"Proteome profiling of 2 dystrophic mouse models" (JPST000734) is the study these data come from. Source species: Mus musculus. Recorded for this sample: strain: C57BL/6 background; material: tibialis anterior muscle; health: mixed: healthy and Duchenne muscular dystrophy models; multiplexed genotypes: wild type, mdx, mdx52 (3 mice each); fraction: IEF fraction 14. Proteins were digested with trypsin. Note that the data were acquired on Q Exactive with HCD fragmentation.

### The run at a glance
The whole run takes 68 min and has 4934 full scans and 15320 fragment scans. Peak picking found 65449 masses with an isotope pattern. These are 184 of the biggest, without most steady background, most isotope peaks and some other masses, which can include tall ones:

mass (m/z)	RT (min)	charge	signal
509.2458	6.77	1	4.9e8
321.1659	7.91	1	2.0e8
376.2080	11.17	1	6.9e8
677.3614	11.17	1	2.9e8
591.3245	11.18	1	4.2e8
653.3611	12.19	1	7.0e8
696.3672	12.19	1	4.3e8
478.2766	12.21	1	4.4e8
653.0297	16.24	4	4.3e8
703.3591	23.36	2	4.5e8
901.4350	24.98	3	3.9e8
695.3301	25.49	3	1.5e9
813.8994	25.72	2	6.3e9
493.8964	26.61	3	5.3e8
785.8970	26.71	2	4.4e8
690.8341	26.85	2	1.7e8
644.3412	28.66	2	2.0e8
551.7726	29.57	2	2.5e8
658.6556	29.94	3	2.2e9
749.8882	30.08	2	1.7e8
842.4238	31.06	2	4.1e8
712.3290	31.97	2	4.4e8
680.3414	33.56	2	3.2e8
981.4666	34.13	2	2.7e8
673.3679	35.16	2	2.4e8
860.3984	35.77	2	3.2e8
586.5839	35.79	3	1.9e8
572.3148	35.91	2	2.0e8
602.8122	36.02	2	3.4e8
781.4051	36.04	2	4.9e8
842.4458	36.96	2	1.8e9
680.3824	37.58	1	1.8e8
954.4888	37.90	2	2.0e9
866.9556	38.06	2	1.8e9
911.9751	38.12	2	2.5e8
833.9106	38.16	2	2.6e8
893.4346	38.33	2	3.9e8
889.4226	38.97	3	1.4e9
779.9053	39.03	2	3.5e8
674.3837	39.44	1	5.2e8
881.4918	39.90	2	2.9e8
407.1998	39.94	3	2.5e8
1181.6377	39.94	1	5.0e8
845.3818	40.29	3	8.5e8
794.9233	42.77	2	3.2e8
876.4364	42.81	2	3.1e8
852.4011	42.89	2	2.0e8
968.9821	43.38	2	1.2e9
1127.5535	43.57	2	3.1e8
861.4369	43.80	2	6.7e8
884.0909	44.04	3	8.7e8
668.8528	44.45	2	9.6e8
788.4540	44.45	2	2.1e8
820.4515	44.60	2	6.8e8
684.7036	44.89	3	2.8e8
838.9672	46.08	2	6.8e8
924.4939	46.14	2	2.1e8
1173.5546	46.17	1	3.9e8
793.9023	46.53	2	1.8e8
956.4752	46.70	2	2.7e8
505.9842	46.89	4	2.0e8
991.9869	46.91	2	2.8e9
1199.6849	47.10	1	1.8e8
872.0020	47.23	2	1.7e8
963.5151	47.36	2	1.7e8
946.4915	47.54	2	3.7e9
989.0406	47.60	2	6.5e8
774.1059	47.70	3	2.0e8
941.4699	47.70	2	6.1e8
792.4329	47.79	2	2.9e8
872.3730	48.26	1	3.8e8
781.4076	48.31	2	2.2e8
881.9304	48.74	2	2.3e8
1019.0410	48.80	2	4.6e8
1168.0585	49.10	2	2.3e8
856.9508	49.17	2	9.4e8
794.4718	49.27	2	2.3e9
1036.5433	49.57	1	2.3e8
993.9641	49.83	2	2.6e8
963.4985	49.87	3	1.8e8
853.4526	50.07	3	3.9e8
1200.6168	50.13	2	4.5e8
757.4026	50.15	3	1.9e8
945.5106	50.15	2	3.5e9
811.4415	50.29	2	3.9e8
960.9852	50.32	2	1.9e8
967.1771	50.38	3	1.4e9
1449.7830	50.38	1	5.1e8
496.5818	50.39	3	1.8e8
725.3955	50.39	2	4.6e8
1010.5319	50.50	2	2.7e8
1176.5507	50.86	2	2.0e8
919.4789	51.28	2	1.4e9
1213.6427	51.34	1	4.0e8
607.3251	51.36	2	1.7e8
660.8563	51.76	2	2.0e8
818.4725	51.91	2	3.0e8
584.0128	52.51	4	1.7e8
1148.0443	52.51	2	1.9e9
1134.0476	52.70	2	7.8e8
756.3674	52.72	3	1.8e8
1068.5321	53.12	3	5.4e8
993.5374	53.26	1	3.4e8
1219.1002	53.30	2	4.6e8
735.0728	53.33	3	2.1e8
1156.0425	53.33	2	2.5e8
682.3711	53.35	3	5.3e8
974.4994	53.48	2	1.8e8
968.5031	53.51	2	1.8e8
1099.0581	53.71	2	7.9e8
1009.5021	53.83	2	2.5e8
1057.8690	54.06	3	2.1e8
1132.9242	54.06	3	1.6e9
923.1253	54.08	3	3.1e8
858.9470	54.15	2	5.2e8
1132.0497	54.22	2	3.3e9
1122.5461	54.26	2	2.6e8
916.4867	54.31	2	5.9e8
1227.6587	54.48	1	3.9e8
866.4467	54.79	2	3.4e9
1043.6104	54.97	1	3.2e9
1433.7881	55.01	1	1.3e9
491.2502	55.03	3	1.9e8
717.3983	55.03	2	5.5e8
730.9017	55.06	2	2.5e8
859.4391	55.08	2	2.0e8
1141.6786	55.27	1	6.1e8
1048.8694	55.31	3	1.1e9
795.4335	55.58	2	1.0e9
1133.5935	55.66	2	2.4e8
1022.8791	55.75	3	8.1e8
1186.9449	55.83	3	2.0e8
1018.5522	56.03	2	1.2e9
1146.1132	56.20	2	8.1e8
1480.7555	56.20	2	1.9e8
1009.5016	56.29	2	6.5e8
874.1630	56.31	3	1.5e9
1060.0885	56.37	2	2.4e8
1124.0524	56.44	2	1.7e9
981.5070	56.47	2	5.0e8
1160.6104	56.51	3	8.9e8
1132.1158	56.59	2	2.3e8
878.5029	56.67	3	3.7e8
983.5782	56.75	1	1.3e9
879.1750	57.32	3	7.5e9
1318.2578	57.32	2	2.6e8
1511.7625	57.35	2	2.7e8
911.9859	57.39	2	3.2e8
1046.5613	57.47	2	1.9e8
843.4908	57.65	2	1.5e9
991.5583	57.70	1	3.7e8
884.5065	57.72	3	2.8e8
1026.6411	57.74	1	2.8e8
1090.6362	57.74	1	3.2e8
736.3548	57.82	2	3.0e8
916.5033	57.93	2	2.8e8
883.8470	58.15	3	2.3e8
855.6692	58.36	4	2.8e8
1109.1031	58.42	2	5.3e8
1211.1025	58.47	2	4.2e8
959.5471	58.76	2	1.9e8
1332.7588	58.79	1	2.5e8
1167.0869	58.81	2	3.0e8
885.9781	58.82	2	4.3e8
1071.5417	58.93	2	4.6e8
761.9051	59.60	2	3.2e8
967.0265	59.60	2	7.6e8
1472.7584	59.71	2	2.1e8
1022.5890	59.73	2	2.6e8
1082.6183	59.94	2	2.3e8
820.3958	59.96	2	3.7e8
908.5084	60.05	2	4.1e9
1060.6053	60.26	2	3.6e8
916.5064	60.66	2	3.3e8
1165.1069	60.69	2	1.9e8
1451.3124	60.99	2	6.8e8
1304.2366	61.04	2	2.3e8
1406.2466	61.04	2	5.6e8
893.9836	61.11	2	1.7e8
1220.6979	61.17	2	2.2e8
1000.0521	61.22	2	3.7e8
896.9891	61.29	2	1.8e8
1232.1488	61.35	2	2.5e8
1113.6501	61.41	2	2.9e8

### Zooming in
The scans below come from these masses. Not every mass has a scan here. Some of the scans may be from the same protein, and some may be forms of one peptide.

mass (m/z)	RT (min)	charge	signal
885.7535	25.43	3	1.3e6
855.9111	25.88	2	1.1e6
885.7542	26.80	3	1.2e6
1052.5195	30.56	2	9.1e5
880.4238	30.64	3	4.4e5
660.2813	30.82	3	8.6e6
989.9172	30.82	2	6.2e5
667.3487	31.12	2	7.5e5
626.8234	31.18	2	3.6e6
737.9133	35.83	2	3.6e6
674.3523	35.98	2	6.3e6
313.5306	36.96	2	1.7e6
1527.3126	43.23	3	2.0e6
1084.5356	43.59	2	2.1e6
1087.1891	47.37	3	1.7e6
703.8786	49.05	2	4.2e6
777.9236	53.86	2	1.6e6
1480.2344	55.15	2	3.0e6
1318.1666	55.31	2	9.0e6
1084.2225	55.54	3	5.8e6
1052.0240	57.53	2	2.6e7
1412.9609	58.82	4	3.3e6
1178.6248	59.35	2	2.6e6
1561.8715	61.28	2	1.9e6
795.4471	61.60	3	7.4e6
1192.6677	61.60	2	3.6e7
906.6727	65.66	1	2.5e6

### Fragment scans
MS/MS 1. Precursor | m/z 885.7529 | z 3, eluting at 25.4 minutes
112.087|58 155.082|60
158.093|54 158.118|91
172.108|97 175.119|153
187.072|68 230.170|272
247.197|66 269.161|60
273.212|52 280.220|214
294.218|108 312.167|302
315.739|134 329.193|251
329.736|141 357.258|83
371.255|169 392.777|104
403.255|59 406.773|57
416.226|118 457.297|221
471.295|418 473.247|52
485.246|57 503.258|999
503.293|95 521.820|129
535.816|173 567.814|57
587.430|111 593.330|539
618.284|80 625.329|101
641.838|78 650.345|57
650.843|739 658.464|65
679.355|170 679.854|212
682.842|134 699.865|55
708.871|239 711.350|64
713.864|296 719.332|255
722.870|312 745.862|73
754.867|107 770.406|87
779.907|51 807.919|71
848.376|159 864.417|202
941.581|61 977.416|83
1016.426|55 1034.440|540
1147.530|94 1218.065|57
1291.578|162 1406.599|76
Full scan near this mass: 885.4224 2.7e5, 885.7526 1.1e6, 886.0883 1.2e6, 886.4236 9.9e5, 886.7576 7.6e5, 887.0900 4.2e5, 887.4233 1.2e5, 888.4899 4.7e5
What each peak is:
175.12,y1 +R
329.19,y3 +PG
416.23,y4 +S
503.26,y5 +S
618.28,y6 +D
719.33,y7 +T
848.38,y8 +E
977.42,y9 +E
1034.44,y10 +G
1147.53,y11 +I
1291.58,y13 +GS
1406.60,y14 +N(+0.98)
587.43,b1 +(+229.16)-K(+229.16)
294.22,b1++
658.46,b2 +A
329.74,b2++
403.26,b3++ +M(+15.99)
503.29,b5++ +AE
567.81,b6++ +E
625.33,b7++ +D
682.84,b8++ +N(+0.98)
711.35,b9++ +G
754.87,b10++ +S
158.09,y1-NH3
312.17,y3-NH3
485.25,y5-H2O
1016.43,y10-H2O
941.58,b5-CH4SO
745.86,b10-H2O++
864.42,parent-CH4SO+++
155.08,internal-PG
187.07,internal-GE
112.09,imm. R-NH3
230.17,whole tag
Potential peptides:
* (+229.16)-K(+229.16)AM(+15.99)AEEDN(+0.98)GSIGEETDSSPGR [confident, 99%]
Source protein: Stromal interaction molecule 1 (Stim1, P70302)

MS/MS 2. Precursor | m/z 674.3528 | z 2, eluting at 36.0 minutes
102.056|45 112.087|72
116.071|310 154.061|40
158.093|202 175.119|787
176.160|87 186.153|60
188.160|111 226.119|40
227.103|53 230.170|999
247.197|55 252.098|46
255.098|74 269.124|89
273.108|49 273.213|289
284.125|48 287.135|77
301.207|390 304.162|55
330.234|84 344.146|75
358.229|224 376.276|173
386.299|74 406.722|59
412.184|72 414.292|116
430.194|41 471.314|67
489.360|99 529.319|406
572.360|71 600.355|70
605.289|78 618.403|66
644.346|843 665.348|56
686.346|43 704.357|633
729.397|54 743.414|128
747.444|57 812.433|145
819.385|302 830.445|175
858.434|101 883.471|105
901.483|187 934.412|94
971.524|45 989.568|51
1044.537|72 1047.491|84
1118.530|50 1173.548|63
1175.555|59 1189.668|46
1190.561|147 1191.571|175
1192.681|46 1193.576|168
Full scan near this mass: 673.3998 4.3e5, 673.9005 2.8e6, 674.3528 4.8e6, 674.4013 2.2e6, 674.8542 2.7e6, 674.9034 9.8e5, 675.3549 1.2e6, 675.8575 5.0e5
What each peak is:
175.12,y1 +R
304.16,y2 +E
605.29,y5 +SAE(+14.02)
704.36,y6 +V
819.39,y7 +D
934.41,y8 +D
1047.49,y9 +L
301.21,b1 +(+229.16)-A
414.29,b2 +L
529.32,b3 +D
644.35,b4 +D
743.41,b5 +V
830.45,b6 +S
901.48,b7 +A
1044.54,b8 +E(+14.02)
158.09,y1-NH3
287.14,y2-NH3
430.19,y3-NH3
686.35,y6-H2O
812.43,b6-H2O
883.47,b7-H2O
273.21,a1
386.30,a2
665.35,parent-H2O++
255.10,internal-E(+14.02)E-H2O
273.11,internal-E(+14.02)E
344.15,internal-LDD
102.06,imm. E
112.09,imm. R-NH3
230.17,whole tag
Potential peptides:
* (+229.16)-ALDDVSAE(+14.02)ER [probable, 90%]
Source protein: Obscurin (Obscn, A2AAJ9)

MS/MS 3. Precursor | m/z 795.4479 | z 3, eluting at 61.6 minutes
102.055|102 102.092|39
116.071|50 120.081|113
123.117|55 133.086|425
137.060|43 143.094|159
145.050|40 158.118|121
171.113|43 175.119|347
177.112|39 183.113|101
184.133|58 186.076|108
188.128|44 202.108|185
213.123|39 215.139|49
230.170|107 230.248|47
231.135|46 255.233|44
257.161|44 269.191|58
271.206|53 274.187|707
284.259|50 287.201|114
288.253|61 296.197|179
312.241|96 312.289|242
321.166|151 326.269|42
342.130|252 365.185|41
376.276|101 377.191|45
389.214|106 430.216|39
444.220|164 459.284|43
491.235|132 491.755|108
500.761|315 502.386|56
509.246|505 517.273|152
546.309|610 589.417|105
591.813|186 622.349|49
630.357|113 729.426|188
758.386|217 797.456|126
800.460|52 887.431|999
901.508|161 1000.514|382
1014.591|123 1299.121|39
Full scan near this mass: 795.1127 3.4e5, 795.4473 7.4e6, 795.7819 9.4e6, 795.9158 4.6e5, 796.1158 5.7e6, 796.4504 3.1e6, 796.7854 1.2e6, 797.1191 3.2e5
What each peak is:
175.12,y1 +R
274.19,y2 +V
389.21,y3 +D
517.27,y4 +Q
630.36,y5 +L
729.43,y6 +V
800.46,y7 +A
901.51,y8 +T
1014.59,y9 +L
546.31,b3 +(+229.16)-NTT
758.39,b5 +PD
887.43,b6 +E
1000.51,b7 +L
257.16,y2-NH3
171.11,internal-AV
215.14,internal-LT
342.13,internal-PDE
102.06,imm. E
230.17,whole tag
Potential peptides:
* (+229.16)-NTTPDELLSAVLTAVLQDVR [confident, 99%]
Source protein: 3-ketoacyl-CoA thiolase A, peroxisomal (Acaa1a, Q921H8)

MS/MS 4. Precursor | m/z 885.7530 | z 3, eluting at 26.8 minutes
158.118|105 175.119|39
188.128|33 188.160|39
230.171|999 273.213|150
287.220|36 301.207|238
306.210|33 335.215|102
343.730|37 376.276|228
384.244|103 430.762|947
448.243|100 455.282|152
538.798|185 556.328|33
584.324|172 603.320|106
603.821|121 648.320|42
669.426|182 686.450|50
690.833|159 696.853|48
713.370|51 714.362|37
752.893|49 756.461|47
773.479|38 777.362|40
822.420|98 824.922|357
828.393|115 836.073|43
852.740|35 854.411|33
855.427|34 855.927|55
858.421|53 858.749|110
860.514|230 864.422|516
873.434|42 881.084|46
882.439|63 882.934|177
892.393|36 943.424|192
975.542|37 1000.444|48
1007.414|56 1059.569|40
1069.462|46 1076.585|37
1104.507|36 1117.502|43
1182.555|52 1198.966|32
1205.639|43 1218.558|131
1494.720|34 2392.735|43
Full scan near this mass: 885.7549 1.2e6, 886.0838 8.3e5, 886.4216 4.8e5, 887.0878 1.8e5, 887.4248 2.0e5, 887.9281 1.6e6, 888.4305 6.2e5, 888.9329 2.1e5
What each peak is:
376.28,y1 +K(+229.16)
686.45,y4 +PGR
343.73,y4++
773.48,y5 +S
860.51,y6 +S
430.76,y6++
975.54,y7 +D
1076.59,y8 +T
538.80,y8++
1205.64,y9 +E
603.32,y9++
752.89,y12++ +IGE
824.92,y14++ +GS
882.44,y15++ +N(+0.98)
1104.51,y19++
301.21,b1 +(+229.16)-A
448.24,b2 +M(+15.99)
648.32,b4 +AE
777.36,b5 +E
892.39,b6 +D
1007.41,b7 +N(+0.98)
669.43,y4-NH3
335.22,y4-NH3++
756.46,y5-NH3
1059.57,y8-NH3
873.43,y15-H2O++
384.24,b2-CH4SO
455.28,b3-CH4SO
584.32,b4-CH4SO
713.37,b5-CH4SO
828.39,b6-CH4SO
943.42,b7-CH4SO
1000.44,b8-CH4SO
273.21,a1
864.42,parent-CH4SO+++
230.17,whole tag
603.82,y9++ M+1
Potential peptides:
* (+229.16)-AM(+15.99)AEEDN(+0.98)GSIGEETDSSPGRK(+229.16) [confident, 99%]
Source protein: Stromal interaction molecule 1 (Stim1, P70302)

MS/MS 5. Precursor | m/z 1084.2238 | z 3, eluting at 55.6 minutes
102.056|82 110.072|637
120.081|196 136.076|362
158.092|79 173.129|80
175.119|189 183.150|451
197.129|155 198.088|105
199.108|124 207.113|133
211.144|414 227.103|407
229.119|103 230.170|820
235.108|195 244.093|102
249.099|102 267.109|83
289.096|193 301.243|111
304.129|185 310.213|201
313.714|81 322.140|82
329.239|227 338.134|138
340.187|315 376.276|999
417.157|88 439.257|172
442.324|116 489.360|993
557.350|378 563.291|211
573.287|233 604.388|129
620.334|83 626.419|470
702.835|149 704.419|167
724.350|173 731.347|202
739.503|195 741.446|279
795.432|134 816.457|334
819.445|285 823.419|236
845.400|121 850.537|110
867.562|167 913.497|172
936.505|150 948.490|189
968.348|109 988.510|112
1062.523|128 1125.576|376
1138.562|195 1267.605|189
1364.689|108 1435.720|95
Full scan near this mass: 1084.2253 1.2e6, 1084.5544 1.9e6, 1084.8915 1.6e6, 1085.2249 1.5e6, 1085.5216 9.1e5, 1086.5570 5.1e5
What each peak is:
376.28,y1 +K(+229.16)
489.36,y2 +L
626.42,y3 +H
313.71,y3++
739.50,y4 +L
867.56,y5 +Q
329.24,b1 +(+229.16)-V
442.32,b2 +I
557.35,b3 +D
704.42,b4 +F
819.45,b5 +D
948.49,b6 +E
1062.52,b7 +N
850.54,y5-NH3
301.24,a1
102.06,imm. E
110.07,imm. H
120.08,imm. F
230.17,whole tag
Potential peptides:
* (+229.16)-VIDFDENTALDDTEEGSFRQLHLK(+229.16) [confident, 99%]
Source protein: Reticulocalbin-2 (Rcn2, Q8BP92)

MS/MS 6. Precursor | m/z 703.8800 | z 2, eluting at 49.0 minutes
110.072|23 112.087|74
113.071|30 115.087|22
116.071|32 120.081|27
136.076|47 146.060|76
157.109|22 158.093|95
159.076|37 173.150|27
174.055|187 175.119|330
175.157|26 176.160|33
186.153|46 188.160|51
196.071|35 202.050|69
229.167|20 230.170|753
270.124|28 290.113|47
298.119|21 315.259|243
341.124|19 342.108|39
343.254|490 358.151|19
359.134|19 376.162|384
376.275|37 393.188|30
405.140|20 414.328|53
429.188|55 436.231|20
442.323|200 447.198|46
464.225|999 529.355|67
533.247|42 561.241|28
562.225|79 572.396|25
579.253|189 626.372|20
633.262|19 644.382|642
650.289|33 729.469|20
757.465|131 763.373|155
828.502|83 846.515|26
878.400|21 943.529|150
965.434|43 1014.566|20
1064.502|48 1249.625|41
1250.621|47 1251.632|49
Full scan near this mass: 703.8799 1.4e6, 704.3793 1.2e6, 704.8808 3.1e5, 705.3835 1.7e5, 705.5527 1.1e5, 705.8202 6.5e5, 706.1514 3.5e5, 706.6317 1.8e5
What each peak is:
175.12,y1 +R
393.19,y3 +AM(+15.99)
878.40,y7
965.43,y8 +S
1064.50,y9 +V
343.25,b1 +(+229.16)-L
442.32,b2 +V
529.36,b3 +S
1014.57,b7
157.11,y1-H2O
158.09,y1-NH3
376.16,y3-NH3
315.26,a1
414.33,a2
112.09,imm. R-NH3
230.17,whole tag
Potential peptides:
* (+229.16)-LVSQIEDAM(+15.99)R [confident, 99%]
Source protein: Mediator of RNA polymerase II transcription subunit 15 (Med15, Q924H2)

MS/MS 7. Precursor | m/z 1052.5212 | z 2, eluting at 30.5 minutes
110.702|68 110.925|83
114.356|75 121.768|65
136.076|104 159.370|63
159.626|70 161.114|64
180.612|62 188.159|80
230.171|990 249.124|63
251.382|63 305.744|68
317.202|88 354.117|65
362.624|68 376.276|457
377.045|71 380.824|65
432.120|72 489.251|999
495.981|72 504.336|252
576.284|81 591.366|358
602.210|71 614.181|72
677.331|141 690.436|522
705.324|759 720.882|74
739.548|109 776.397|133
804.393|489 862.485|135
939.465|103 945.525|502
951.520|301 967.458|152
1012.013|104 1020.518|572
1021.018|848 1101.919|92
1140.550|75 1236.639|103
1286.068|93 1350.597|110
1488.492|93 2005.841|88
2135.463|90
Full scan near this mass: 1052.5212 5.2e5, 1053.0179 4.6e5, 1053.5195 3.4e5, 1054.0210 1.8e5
What each peak is:
376.28,y1 +K(+229.16)
504.34,y2 +Q
591.37,y3 +S
690.44,y4 +V
862.49,y6 +GD
317.20,b1 +(+229.16)-S
489.25,b3 +GD
576.28,b4 +S
705.32,b5 +E
804.39,b6 +V
967.46,b7 +Y
945.53,y7-CH4SO
1236.64,y9-CH4SO
1350.60,b11-CH4SO
677.33,a5
776.40,a6
939.47,a7
1020.52,parent-CH4SO++
136.08,imm. Y
230.17,whole tag
1021.02,parent-CH4SO++ M+1
Potential peptides:
* (+229.16)-SGDSEVYQM(+15.99)GDVSQK(+229.16) [confident, 99%]
Source protein: Single-stranded DNA-binding protein, mitochondrial (Ssbp1, Q9CYR0)

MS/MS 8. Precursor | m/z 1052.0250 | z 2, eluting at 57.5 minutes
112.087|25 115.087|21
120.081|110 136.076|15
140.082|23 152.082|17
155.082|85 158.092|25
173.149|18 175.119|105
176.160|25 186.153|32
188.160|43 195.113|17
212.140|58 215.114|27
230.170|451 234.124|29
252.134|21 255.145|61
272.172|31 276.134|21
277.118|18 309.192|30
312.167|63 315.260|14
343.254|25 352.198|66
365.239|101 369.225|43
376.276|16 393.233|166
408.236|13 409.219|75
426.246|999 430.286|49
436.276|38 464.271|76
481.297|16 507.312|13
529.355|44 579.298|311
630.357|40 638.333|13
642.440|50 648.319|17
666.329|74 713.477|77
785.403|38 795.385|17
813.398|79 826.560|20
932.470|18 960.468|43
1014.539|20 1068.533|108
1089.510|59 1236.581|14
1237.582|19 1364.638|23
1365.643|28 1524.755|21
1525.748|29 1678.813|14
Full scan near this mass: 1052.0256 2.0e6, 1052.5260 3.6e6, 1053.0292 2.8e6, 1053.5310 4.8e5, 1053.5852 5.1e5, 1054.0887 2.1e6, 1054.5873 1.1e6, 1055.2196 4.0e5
What each peak is:
175.12,y1 +R
272.17,y2 +P
369.23,y3 +P
426.25,y4 +G
1014.54,y9
1524.76,y13
393.23,b1 +(+229.16)-Y
464.27,b2 +A
579.30,b3 +D
666.33,b4 +S
813.40,b5 +F
960.47,b6 +F
1089.51,b7 +E
1236.58,b8 +F
1364.64,b9 +Q
158.09,y1-NH3
255.15,y2-NH3
352.20,y3-NH3
408.24,y4-H2O
409.22,y4-NH3
648.32,b4-H2O
795.39,b5-H2O
365.24,a1
436.28,a2
638.33,a4
785.40,a5
932.47,a6
155.08,internal-GP
195.11,internal-PP
252.13,internal-GPP
276.13,internal-FQ
277.12,internal-FE
112.09,imm. R-NH3
120.08,imm. F
136.08,imm. Y
230.17,whole tag
1237.58,b8 M+1
1365.64,b9 M+1
1525.75,y13 M+1
Potential peptides:
* (+229.16)-YADSFFEFQVVDGPPR [confident, 99%]
Source protein: Isoform 3 of Titin (Ttn, A2ASS6-3) (or a close relative)

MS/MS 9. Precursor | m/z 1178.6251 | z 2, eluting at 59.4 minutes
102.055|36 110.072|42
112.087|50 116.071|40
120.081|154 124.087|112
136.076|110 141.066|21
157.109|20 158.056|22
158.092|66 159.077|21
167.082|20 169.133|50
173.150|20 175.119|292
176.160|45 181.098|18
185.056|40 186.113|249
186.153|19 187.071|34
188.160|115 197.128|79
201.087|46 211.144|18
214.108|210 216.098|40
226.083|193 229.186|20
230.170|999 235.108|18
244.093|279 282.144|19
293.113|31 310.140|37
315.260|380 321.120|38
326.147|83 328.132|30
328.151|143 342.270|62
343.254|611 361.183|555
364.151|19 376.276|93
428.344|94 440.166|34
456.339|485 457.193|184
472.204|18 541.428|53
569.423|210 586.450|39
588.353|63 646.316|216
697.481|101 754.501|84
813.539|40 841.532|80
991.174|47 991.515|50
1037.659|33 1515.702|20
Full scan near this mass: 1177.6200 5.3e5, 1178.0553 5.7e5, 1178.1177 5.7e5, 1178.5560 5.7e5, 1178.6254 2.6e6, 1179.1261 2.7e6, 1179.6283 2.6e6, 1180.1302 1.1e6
What each peak is:
175.12,y1 +R
361.18,y3 +GE
646.32,y6 +AVD
1515.70,y14
343.25,b1 +(+229.16)-I
456.34,b2 +I
569.42,b3 +L
697.48,b4 +Q
754.50,b5 +G
841.53,b6 +S
1037.66,b8 +PV
157.11,y1-H2O
158.09,y1-NH3
315.26,a1
428.34,a2
541.43,a3
813.54,a6
159.08,internal-DA-CO
169.13,internal-PV-CO
187.07,internal-DA
197.13,internal-PV
201.09,internal-AE
102.06,imm. E
112.09,imm. R-NH3
230.17,whole tag
Potential peptides:
* (+229.16)-IILQGSPVVQMAEDAVDGER [confident, 99%]
Source protein: Complement C3 (C3, P01027)

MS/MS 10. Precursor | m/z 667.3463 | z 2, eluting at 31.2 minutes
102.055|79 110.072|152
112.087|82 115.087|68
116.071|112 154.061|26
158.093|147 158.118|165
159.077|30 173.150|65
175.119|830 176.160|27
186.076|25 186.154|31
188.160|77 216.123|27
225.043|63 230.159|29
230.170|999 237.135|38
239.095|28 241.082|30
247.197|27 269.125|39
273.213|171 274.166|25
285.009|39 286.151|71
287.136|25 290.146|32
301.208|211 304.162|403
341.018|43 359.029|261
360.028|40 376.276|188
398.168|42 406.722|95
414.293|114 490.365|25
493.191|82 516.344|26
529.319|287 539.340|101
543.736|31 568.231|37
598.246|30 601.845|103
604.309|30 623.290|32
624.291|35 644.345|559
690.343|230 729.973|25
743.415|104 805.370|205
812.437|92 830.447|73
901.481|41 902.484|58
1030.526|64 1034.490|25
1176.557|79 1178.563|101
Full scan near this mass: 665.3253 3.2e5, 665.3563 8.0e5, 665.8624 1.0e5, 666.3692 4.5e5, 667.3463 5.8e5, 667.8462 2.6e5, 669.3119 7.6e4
Against scan 2, the neutral mass is about 14.01 Da lighter. The peaks in common include that scan's b2, b3, b4, b5, b6, b7, y1 and y2. Moved by the same mass: that scan's b8 to 1030.53, y6 to 690.34, y7 to 805.37.
What each peak is:
175.12,y1 +R
304.16,y2 +E
690.34,y6
805.37,y7 +D
301.21,b1 +(+229.16)-A
414.29,b2 +L
529.32,b3 +D
644.35,b4 +D
743.42,b5 +V
830.45,b6 +S
901.48,b7 +A
1030.53,b8 +E
158.09,y1-NH3
286.15,y2-H2O
287.14,y2-NH3
812.44,b6-H2O
273.21,a1
159.08,internal-SA
102.06,imm. E
112.09,imm. R-NH3
230.17,whole tag
Potential peptides:
* (+229.16)-ALDDVSAEER [confident, 99%]
Source protein: Obscurin (Obscn, A2AAJ9)

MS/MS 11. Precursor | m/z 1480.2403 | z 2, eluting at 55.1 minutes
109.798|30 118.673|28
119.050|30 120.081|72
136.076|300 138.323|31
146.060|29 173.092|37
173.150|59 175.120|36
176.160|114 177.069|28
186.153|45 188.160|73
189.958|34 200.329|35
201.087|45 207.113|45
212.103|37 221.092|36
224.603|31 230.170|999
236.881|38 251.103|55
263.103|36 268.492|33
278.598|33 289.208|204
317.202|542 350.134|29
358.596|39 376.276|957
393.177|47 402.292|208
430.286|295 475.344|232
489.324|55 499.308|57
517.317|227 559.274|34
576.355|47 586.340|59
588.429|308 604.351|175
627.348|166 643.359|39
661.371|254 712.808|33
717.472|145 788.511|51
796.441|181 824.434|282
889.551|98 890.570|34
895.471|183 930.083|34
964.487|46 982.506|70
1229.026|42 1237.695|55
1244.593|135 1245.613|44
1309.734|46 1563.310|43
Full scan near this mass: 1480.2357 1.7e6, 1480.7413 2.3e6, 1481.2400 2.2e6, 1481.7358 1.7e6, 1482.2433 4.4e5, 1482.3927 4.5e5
What each peak is:
376.28,y1 +K(+229.16)
475.34,y2 +V
588.43,y3 +L
717.47,y4 +E
788.51,y5 +A
889.55,y6 +T
1237.70,y9 +GYQ
317.20,b1 +(+229.16)-S
430.29,b2 +L
517.32,b3 +S
604.35,b4 +S
661.37,b5 +G
824.43,b6 +Y
895.47,b7 +A
982.51,b8 +S
1244.59,b10 +FD
499.31,b3-H2O
586.34,b4-H2O
643.36,b5-H2O
964.49,b8-H2O
289.21,a1
402.29,a2
489.32,a3
576.36,a4
796.44,a6
173.09,internal-TA
201.09,internal-AE
221.09,internal-GY
263.10,internal-FD
350.13,internal-SFD
393.18,internal-YQT
120.08,imm. F
136.08,imm. Y
230.17,whole tag
Potential peptides:
* (+229.16)-SLSSGYASFDYEDAGYQTAELVK(+229.16) [confident, 99%]
Source protein: Translation factor Guf1, mitochondrial (Guf1, Q8C3X4)

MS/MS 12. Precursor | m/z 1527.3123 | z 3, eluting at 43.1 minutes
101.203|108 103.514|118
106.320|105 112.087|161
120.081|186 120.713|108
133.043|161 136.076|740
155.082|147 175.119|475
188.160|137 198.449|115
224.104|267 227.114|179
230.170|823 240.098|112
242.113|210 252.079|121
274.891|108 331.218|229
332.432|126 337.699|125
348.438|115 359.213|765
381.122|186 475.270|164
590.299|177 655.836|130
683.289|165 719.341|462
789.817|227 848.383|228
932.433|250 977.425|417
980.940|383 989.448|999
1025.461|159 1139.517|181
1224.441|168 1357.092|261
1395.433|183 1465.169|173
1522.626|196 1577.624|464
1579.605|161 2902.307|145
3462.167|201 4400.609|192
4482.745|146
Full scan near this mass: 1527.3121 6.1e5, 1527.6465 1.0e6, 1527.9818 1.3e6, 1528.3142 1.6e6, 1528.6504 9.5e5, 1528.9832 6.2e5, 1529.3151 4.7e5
What each peak is:
175.12,y1 +R
683.29,y5
1577.62,y13
359.21,b1 +(+229.16)-E
590.30,b4 +GSS
719.34,b5 +E
848.38,b6 +E
977.43,b7 +E
989.45,b16++
980.94,b16-NH3++
331.22,a1
475.27,a3
155.08,internal-PG
224.10,internal-PGS-H2O
242.11,internal-PGS
381.12,internal-C(+57.02)GY
112.09,imm. R-NH3
120.08,imm. F
133.04,imm. C(cam)
136.08,imm. Y
230.17,whole tag
Potential peptides:
* (+229.16)-EGSSEEESREVTGQQDAQEYENYQPGSLC(+57.02)GYC(+57.02)SFC(+57.02)NR [probable, 90%]
Source protein: Histidine rich calcium binding protein (Hrc, G5E8J6)

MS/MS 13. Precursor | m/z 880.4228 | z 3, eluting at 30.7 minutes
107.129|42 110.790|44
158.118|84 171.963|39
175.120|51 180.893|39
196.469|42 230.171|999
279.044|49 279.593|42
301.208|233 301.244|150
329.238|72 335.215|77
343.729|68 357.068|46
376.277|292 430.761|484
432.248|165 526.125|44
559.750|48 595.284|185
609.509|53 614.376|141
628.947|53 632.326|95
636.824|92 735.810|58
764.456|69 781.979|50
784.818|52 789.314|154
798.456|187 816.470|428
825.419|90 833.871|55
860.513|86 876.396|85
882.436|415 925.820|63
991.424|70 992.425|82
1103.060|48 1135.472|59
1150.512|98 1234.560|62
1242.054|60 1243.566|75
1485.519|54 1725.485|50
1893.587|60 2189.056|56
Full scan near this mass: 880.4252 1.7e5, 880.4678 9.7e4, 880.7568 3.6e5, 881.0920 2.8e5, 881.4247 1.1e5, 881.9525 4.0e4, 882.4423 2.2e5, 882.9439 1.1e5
Compared with scan 4, this peptide measures about 15.99 Da lighter. Recurring here: that scan's b1, y1, y4++, y6, y6++ and y15++. Moved by the same mass: scan 4's b2 to 432.25, b4 to 632.33, b6 to 876.40, b7 to 991.42.
What each peak is:
376.28,y1 +K(+229.16)
343.73,y4++ +PGR
860.51,y6 +SS
430.76,y6++
882.44,y15++
301.21,b1 +(+229.16)-A
432.25,b2 +M
632.33,b4 +AE
876.40,b6 +ED
991.42,b7 +N(+0.98)
1135.47,b9 +GS
335.22,y4-NH3++
230.17,whole tag
992.43,b7 M+1
Potential peptides:
* (+229.16)-AMAEEDN(+0.98)GSIGEETDSSPGRK(+229.16) [probable, 90%]
Source protein: Stromal interaction molecule 1 (Stim1, P70302)

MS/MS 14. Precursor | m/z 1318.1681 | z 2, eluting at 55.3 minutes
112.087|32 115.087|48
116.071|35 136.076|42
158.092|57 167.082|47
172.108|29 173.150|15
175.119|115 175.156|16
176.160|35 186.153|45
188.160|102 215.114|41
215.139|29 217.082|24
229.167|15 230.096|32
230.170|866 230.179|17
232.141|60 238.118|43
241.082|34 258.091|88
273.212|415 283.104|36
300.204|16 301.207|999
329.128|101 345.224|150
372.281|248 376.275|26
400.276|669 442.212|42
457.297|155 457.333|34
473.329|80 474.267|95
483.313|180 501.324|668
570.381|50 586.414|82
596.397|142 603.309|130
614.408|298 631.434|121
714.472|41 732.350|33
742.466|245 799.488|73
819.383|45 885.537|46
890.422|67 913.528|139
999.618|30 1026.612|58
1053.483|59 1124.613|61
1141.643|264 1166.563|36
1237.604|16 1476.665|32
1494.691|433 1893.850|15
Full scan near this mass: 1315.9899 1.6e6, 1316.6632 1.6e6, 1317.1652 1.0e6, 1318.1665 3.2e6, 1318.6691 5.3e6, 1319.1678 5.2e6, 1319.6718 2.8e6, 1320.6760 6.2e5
What each peak is:
175.12,y1 +R
232.14,y2 +G
345.22,y3 +I
474.27,y4 +E
603.31,y5 +E
732.35,y6 +E
819.38,y7 +S
890.42,y8 +A
1053.48,y9 +Y
1166.56,y10 +L
1237.60,y11 +A
1494.69,y13 +PC(+57.02)
1893.85,y17
301.21,b1 +(+229.16)-A
400.28,b2 +V
501.32,b3 +T
614.41,b4 +L
742.47,b5 +Q
799.49,b6 +G
913.53,b7 +N
1026.61,b8 +L
1141.64,b9 +D
158.09,y1-NH3
215.11,y2-NH3
483.31,b3-H2O
596.40,b4-H2O
1124.61,b9-NH3
273.21,a1
372.28,a2
473.33,a3
586.41,a4
714.47,a5
885.54,a7
215.14,internal-TL
217.08,internal-SE
230.10,internal-PC(+57.02)-CO
258.09,internal-PC(+57.02)
329.13,internal-PC(+57.02)A
442.21,internal-PC(+57.02)AL
112.09,imm. R-NH3
136.08,imm. Y
230.17,whole tag
Potential peptides:
* (+229.16)-AVTLQGNLDPC(+57.02)ALYASEEEIGR [confident, 99%]
Source protein: Uroporphyrinogen decarboxylase (Urod, P70697)

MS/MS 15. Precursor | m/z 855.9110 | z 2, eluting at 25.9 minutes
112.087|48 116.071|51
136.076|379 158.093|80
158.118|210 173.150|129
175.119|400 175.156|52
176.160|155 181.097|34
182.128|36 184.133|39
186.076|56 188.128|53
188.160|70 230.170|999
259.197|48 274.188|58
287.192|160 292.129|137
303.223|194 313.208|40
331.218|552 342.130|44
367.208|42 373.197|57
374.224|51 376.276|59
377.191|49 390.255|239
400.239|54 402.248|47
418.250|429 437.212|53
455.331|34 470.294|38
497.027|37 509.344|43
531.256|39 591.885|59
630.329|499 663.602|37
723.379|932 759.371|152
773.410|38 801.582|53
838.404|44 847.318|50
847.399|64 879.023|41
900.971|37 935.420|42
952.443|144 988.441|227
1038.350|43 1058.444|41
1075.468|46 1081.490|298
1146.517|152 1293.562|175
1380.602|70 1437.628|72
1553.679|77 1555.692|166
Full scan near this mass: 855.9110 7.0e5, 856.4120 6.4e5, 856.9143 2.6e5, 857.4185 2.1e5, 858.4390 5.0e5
What each peak is:
175.12,y1 +R
274.19,y2 +V
402.25,y3 +Q
723.38,y6 +SAY
838.40,y7 +D
952.44,y8 +N
1081.49,y9 +E
1293.56,y11 +PD
1380.60,y12 +S
331.22,b1 +(+229.16)-T
418.25,b2 +S
630.33,b4 +PD
759.37,b5 +E
988.44,b7 +ND
1075.47,b8 +S
1146.52,b9 +A
1437.63,b11 +YQ
158.09,y1-NH3
935.42,y8-NH3
400.24,b2-H2O
1058.44,b8-NH3
303.22,a1
390.26,a2
847.40,parent-NH3++
292.13,internal-YQ
342.13,internal-PDE
112.09,imm. R-NH3
136.08,imm. Y
230.17,whole tag
Potential peptides:
* (+229.16)-TSPDENDSAYQVR [confident, 99%]
Source protein: Protein arginine N-methyltransferase 7 (Prmt7, Q922X9)

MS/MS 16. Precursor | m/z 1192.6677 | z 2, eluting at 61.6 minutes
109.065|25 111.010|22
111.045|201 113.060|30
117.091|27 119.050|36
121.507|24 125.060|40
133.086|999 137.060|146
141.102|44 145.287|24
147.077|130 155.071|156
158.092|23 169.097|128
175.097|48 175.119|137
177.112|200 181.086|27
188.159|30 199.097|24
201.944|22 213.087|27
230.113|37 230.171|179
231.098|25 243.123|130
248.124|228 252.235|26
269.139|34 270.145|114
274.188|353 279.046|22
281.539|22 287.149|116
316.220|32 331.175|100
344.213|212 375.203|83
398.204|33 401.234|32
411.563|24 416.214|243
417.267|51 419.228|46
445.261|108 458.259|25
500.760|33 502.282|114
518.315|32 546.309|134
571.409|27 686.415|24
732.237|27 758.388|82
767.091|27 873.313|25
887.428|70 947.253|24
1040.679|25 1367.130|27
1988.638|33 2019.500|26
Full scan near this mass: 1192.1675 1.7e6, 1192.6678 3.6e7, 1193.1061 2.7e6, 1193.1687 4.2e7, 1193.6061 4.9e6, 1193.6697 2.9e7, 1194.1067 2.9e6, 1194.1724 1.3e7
The same neutral mass as scan 3, in a different charge state and at about the same time. Recurring here: scan 3's b3, b5, b6, y1 and y2.
What each peak is:
175.12,y1 +R
274.19,y2 +V
344.21,b1 +(+229.16)-N
445.26,b2 +T
546.31,b3 +T
758.39,b5 +PD
887.43,b6 +E
158.09,y1-NH3
316.22,a1
417.27,a2
518.32,a3
230.17,whole tag
Potential peptides:
* (+229.16)-NTTPDELLSAVLTAVLQDVR [probable, 90%]
Source protein: 3-ketoacyl-CoA thiolase A, peroxisomal (Acaa1a, Q921H8)

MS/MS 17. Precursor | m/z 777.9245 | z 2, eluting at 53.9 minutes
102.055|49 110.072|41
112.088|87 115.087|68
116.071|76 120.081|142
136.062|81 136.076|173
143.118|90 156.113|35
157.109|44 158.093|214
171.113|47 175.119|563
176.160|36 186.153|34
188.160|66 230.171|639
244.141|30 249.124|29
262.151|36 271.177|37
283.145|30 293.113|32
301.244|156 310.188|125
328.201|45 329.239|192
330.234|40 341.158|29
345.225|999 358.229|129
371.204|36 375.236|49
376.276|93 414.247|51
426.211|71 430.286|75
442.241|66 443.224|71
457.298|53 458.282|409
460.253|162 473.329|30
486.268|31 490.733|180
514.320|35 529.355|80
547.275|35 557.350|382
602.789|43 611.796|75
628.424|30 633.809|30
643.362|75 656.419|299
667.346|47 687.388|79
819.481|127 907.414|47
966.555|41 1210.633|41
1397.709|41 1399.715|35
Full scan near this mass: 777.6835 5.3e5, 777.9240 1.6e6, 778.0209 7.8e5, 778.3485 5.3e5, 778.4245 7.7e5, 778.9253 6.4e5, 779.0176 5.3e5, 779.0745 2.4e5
What each peak is:
175.12,y1 +R
345.23,y3 +GL
460.25,y4 +N(+0.98)
329.24,b1 +(+229.16)-V
458.28,b2 +E
557.35,b3 +V
656.42,b4 +V
819.48,b5 +Y
966.56,b6 +F
157.11,y1-H2O
158.09,y1-NH3
271.18,y2-NH3
328.20,y3-NH3
442.24,y4-H2O
443.22,y4-NH3
301.24,a1
430.29,a2
529.36,a3
628.42,a4
143.12,internal-GL-CO
171.11,internal-GL
102.06,imm. E
112.09,imm. R-NH3
120.08,imm. F
136.08,imm. Y
230.17,whole tag
Potential peptides:
* (+229.16)-VEVVYFEN(+0.98)GLR [confident, 99%]
Source protein: Obscurin (Obscn, A2AAJ9)

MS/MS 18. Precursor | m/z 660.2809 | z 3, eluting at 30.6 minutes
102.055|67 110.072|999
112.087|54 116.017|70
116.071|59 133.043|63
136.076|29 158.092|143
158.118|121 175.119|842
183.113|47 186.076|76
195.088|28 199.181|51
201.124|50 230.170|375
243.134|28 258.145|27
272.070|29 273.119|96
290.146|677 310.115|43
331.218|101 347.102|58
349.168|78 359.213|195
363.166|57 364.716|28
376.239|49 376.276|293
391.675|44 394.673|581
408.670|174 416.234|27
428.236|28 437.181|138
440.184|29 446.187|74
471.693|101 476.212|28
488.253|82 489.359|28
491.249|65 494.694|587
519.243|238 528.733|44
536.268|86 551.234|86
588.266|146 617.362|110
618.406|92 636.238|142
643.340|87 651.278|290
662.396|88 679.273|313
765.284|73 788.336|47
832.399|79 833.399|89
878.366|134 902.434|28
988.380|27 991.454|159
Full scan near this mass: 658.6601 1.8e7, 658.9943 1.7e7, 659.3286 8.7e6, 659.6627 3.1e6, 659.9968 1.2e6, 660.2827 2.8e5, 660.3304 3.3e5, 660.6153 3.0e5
What each peak is:
175.12,y1 +R
290.15,y2 +D
476.21,y4 +AD
636.24,y5 +C(+57.02)
765.28,y6 +E
878.37,y7 +L
991.45,y8 +L
359.21,b1 +(+229.16)-E
519.24,b2 +C(+57.02)
679.27,b3 +C(+57.02)
408.67,b4++ +H
437.18,b5++ +G
988.38,b6 +D
494.69,b6++
551.23,b7++ +L
158.09,y1-NH3
273.12,y2-NH3
331.22,a1
491.25,a2
651.28,a3
195.09,internal-HG
243.13,internal-LE
310.12,internal-HGD
347.10,internal-C(+57.02)AD
102.06,imm. E
110.07,imm. H
112.09,imm. R-NH3
133.04,imm. C(cam)
230.17,whole tag
Potential peptides:
* (+229.16)-EC(+57.02)C(+57.02)HGDLLEC(+57.02)ADDR [confident, 99%]
Source protein: Albumin (Alb, P07724)

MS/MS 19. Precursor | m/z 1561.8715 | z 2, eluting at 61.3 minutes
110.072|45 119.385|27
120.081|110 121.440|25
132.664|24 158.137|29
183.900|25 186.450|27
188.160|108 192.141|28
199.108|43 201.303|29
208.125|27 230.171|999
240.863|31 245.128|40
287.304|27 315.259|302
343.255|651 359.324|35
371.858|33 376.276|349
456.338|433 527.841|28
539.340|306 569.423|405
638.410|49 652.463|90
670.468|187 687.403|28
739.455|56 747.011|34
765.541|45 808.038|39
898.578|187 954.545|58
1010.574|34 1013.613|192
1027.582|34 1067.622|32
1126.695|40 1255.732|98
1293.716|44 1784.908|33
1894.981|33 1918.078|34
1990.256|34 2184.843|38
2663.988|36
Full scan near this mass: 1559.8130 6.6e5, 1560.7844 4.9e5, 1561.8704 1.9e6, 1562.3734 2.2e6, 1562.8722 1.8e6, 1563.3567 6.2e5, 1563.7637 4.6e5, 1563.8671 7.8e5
What each peak is:
376.28,y1 +K(+229.16)
539.34,y2 +Y
638.41,y3 +V
739.46,y4 +T
954.55,y6 +NT
1067.62,y7 +L
1293.72,y9 +PE
343.26,b1 +(+229.16)-I
456.34,b2 +L
569.42,b3 +L
670.47,b4 +T
898.58,b6 +LD
1013.61,b7 +D
1126.70,b8 +I
1255.73,b9 +E
652.46,b4-H2O
765.54,b5-H2O
315.26,a1
230.17,whole tag
Potential peptides:
* (+229.16)-ILLTLDDIELSLNM(+15.99)PELNTTVYK(+229.16) [confident, 99%]
Source protein: Utrophin (Utrn, E9Q6R7)

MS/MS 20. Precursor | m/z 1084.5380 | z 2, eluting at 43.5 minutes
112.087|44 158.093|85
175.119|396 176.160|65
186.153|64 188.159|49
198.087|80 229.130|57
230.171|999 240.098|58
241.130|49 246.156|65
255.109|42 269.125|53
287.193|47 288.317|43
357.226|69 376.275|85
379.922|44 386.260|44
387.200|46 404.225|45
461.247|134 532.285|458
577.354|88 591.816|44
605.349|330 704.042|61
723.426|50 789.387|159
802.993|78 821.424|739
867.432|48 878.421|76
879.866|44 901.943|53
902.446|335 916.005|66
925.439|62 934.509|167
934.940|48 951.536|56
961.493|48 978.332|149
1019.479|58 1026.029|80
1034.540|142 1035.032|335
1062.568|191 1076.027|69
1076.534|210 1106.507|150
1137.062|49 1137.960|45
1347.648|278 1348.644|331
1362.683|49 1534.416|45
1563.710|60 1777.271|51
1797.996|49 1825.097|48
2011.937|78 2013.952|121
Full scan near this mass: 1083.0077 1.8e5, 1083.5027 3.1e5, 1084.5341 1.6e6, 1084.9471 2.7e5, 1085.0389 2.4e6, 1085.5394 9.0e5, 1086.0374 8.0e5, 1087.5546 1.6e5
What each peak is:
175.12,y1 +R
246.16,y2 +A
404.23,y4 +GT
461.25,y5 +G
532.29,y6 +A
789.39,y8 +QE
1019.48,y10 +TE
1106.51,y11 +S
1347.65,y13 +LQ
605.35,b2 +(+229.16)-FK(+100.02)
821.42,b4 +TD
934.51,b5 +L
1062.57,b6 +Q
158.09,y1-NH3
229.13,y2-NH3
387.20,y4-NH3
577.35,a2
1076.03,parent-NH3++
112.09,imm. R-NH3
230.17,whole tag
1348.64,y13 M+1
Potential peptides:
* (+229.16)-FK(+100.02)TDLQSTEQEAGGTAR [probable, 90%]
Source protein: Obscurin (Obscn, A2AAJ9)

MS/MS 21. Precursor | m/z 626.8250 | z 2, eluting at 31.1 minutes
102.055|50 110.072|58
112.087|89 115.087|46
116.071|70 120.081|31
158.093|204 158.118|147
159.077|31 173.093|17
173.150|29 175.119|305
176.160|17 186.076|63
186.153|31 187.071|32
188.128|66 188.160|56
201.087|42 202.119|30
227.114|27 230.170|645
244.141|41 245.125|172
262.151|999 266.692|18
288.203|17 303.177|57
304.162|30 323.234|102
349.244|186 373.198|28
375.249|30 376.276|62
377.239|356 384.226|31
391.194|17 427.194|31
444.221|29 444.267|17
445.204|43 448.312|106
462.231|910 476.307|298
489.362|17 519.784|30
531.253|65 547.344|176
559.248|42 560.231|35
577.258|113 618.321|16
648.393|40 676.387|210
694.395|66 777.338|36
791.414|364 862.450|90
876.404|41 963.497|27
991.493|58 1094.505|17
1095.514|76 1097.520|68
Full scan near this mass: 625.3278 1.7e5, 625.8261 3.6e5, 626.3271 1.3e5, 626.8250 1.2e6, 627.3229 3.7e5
What each peak is:
175.12,y1 +R
262.15,y2 +S
391.19,y3 +E
462.23,y4 +A
577.26,y5 +N(+0.98)
777.34,y7 +AE
876.40,y8 +V
377.24,b1 +(+229.16)-F
476.31,b2 +V
547.34,b3 +A
676.39,b4 +E
791.41,b5 +N(+0.98)
862.45,b6 +A
991.49,b7 +E
158.09,y1-NH3
244.14,y2-H2O
245.13,y2-NH3
444.22,y4-H2O
445.20,y4-NH3
559.25,y5-H2O
560.23,y5-NH3
349.24,a1
448.31,a2
648.39,a4
963.50,a7
159.08,internal-N(+0.98)A-CO
173.09,internal-AE-CO
187.07,internal-N(+0.98)A
201.09,internal-AE
102.06,imm. E
112.09,imm. R-NH3
120.08,imm. F
230.17,whole tag
Potential peptides:
* (+229.16)-FVAEN(+0.98)AESR [confident, 99%]
Source protein: Obscurin (Obscn, A2AAJ9)

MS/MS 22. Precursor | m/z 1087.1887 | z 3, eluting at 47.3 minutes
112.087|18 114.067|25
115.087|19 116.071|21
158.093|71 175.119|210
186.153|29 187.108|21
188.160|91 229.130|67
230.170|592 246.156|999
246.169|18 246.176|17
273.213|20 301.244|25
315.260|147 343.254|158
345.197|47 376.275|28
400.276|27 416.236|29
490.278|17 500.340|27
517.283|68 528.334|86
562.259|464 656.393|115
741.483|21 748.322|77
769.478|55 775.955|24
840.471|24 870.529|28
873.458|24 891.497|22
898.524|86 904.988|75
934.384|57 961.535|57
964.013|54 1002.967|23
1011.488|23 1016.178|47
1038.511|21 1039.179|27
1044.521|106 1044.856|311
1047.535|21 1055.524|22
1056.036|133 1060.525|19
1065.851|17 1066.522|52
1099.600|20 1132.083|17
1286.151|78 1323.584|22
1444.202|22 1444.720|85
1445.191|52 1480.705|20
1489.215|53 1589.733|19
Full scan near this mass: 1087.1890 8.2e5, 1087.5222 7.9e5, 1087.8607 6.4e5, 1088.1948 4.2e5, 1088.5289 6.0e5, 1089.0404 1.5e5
What each peak is:
175.12,y1 +R
246.16,y2 +A
562.26,y6
748.32,y8 +AD
934.38,y10 +GE
1323.58,y13 +LFE
343.25,b1 +(+229.16)-I
400.28,b2 +G
528.33,b3 +Q
656.39,b4 +Q
769.48,b5 +I
898.52,b6 +E
158.09,y1-NH3
229.13,y2-NH3
315.26,a1
500.34,a3
741.48,a5
870.53,a6
1065.85,parent-CH4SO+++
112.09,imm. R-NH3
230.17,whole tag
Potential peptides:
* (+229.16)-IGQQIEM(+15.99)EM(+15.99)K(+229.16)EELFEGEADGSGDAR [confident, 99%]
Source protein: Isoform 3 of Titin (Ttn, A2ASS6-3)

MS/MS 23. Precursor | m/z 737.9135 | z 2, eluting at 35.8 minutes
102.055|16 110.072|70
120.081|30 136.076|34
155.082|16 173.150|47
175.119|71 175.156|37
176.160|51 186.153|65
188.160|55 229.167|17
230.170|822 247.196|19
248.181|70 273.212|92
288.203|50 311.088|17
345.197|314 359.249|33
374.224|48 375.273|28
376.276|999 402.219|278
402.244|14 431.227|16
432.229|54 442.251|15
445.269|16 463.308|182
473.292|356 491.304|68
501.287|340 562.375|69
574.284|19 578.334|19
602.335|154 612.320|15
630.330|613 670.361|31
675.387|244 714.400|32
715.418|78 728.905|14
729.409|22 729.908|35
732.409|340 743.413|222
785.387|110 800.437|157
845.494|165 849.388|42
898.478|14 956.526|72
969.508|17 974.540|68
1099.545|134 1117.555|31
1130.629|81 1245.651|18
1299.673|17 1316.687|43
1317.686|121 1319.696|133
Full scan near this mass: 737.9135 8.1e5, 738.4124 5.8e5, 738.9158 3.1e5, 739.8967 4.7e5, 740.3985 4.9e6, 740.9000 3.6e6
What each peak is:
376.28,y1 +K(+229.16)
491.30,y2 +D
578.33,y3 +S
675.39,y4 +P
732.41,y5 +G
845.49,y6 +L
974.54,y7 +E
1130.63,y9 +GV
345.20,b1 +(+229.16)-D
402.22,b2 +G
501.29,b3 +V
630.33,b4 +E
743.41,b5 +L
800.44,b6 +G
1099.55,b9 +PSD
359.25,y1-NH3
714.40,y5-H2O
956.53,y7-H2O
612.32,b4-H2O
374.22,a2
473.29,a3
602.34,a4
715.42,a5
728.91,parent-H2O++
155.08,internal-GP
102.06,imm. E
230.17,whole tag
729.41,parent-H2O++ M+1
729.91,parent-H2O++ M+2
Potential peptides:
* (+229.16)-DGVELGPSDK(+229.16) [confident, 99%]
Source protein: Obscurin (Obscn, A2AAJ9)

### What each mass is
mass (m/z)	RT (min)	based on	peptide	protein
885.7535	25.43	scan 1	(+229.16)-K(+229.16)AM(+15.99)AEEDN(+0.98)GSIGEETDSSPGR	Stim1
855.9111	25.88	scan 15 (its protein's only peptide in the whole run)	(+229.16)-TSPDENDSAYQVR	Prmt7 (rests on one peptide)
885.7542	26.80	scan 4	(+229.16)-AM(+15.99)AEEDN(+0.98)GSIGEETDSSPGRK(+229.16)	Stim1
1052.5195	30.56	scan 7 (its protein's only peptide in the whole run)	(+229.16)-SGDSEVYQM(+15.99)GDVSQK(+229.16)	Ssbp1 (rests on one peptide)
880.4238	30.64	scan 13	(+229.16)-AMAEEDN(+0.98)GSIGEETDSSPGRK(+229.16)	Stim1
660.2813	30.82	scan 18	(+229.16)-EC(+57.02)C(+57.02)HGDLLEC(+57.02)ADDR	Alb
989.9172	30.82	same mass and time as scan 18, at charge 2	(+229.16)-EC(+57.02)C(+57.02)HGDLLEC(+57.02)ADDR	Alb
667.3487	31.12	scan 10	(+229.16)-ALDDVSAEER	Obscn
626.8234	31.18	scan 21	(+229.16)-FVAEN(+0.98)AESR	Obscn
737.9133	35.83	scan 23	(+229.16)-DGVELGPSDK(+229.16)	Obscn
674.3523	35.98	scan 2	(+229.16)-ALDDVSAE(+14.02)ER	Obscn
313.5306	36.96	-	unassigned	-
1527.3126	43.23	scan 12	(+229.16)-EGSSEEESREVTGQQDAQEYENYQPGSLC(+57.02)GYC(+57.02)SFC(+57.02)NR	Hrc
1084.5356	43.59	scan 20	(+229.16)-FK(+100.02)TDLQSTEQEAGGTAR	Obscn
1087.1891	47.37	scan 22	(+229.16)-IGQQIEM(+15.99)EM(+15.99)K(+229.16)EELFEGEADGSGDAR	Ttn
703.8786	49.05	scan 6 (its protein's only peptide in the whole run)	(+229.16)-LVSQIEDAM(+15.99)R	Med15 (rests on one peptide)
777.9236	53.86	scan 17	(+229.16)-VEVVYFEN(+0.98)GLR	Obscn
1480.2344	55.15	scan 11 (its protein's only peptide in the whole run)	(+229.16)-SLSSGYASFDYEDAGYQTAELVK(+229.16)	Guf1 (rests on one peptide)
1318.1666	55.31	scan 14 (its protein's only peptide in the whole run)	(+229.16)-AVTLQGNLDPC(+57.02)ALYASEEEIGR	Urod (rests on one peptide)
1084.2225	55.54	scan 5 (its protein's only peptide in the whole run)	(+229.16)-VIDFDENTALDDTEEGSFRQLHLK(+229.16)	Rcn2 (rests on one peptide)
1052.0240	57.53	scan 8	(+229.16)-YADSFFEFQVVDGPPR	Ttn (or a close relative)
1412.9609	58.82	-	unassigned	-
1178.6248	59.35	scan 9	(+229.16)-IILQGSPVVQMAEDAVDGER	C3
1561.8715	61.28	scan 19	(+229.16)-ILLTLDDIELSLNM(+15.99)PELNTTVYK(+229.16)	Utrn
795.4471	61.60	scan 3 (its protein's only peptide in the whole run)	(+229.16)-NTTPDELLSAVLTAVLQDVR	Acaa1a (rests on one peptide)
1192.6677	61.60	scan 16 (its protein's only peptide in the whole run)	(+229.16)-NTTPDELLSAVLTAVLQDVR	Acaa1a (rests on one peptide)
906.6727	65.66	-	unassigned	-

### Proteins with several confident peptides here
- Scans 1, 4 and 13: 2 peptides of Stromal interaction molecule 1 (Stim1, P70302). These scans cover residues 651-672 of its 685 residues.
- Scans 2, 10, 17, 20, 21 and 23: 5 peptides of Obscurin (Obscn, A2AAJ9). These scans cover residues 2704-2712, 3084-3093, 3114-3123, 5015-5031 and 5332-5342 of its 8886 residues.
- Scans 8 and 22: 2 peptides of Isoform 3 of Titin (Ttn, A2ASS6-3). These scans cover residues 3404-3428 and 5404-5419 of its 5508 residues. 1 of the peptides could also come from a close relative.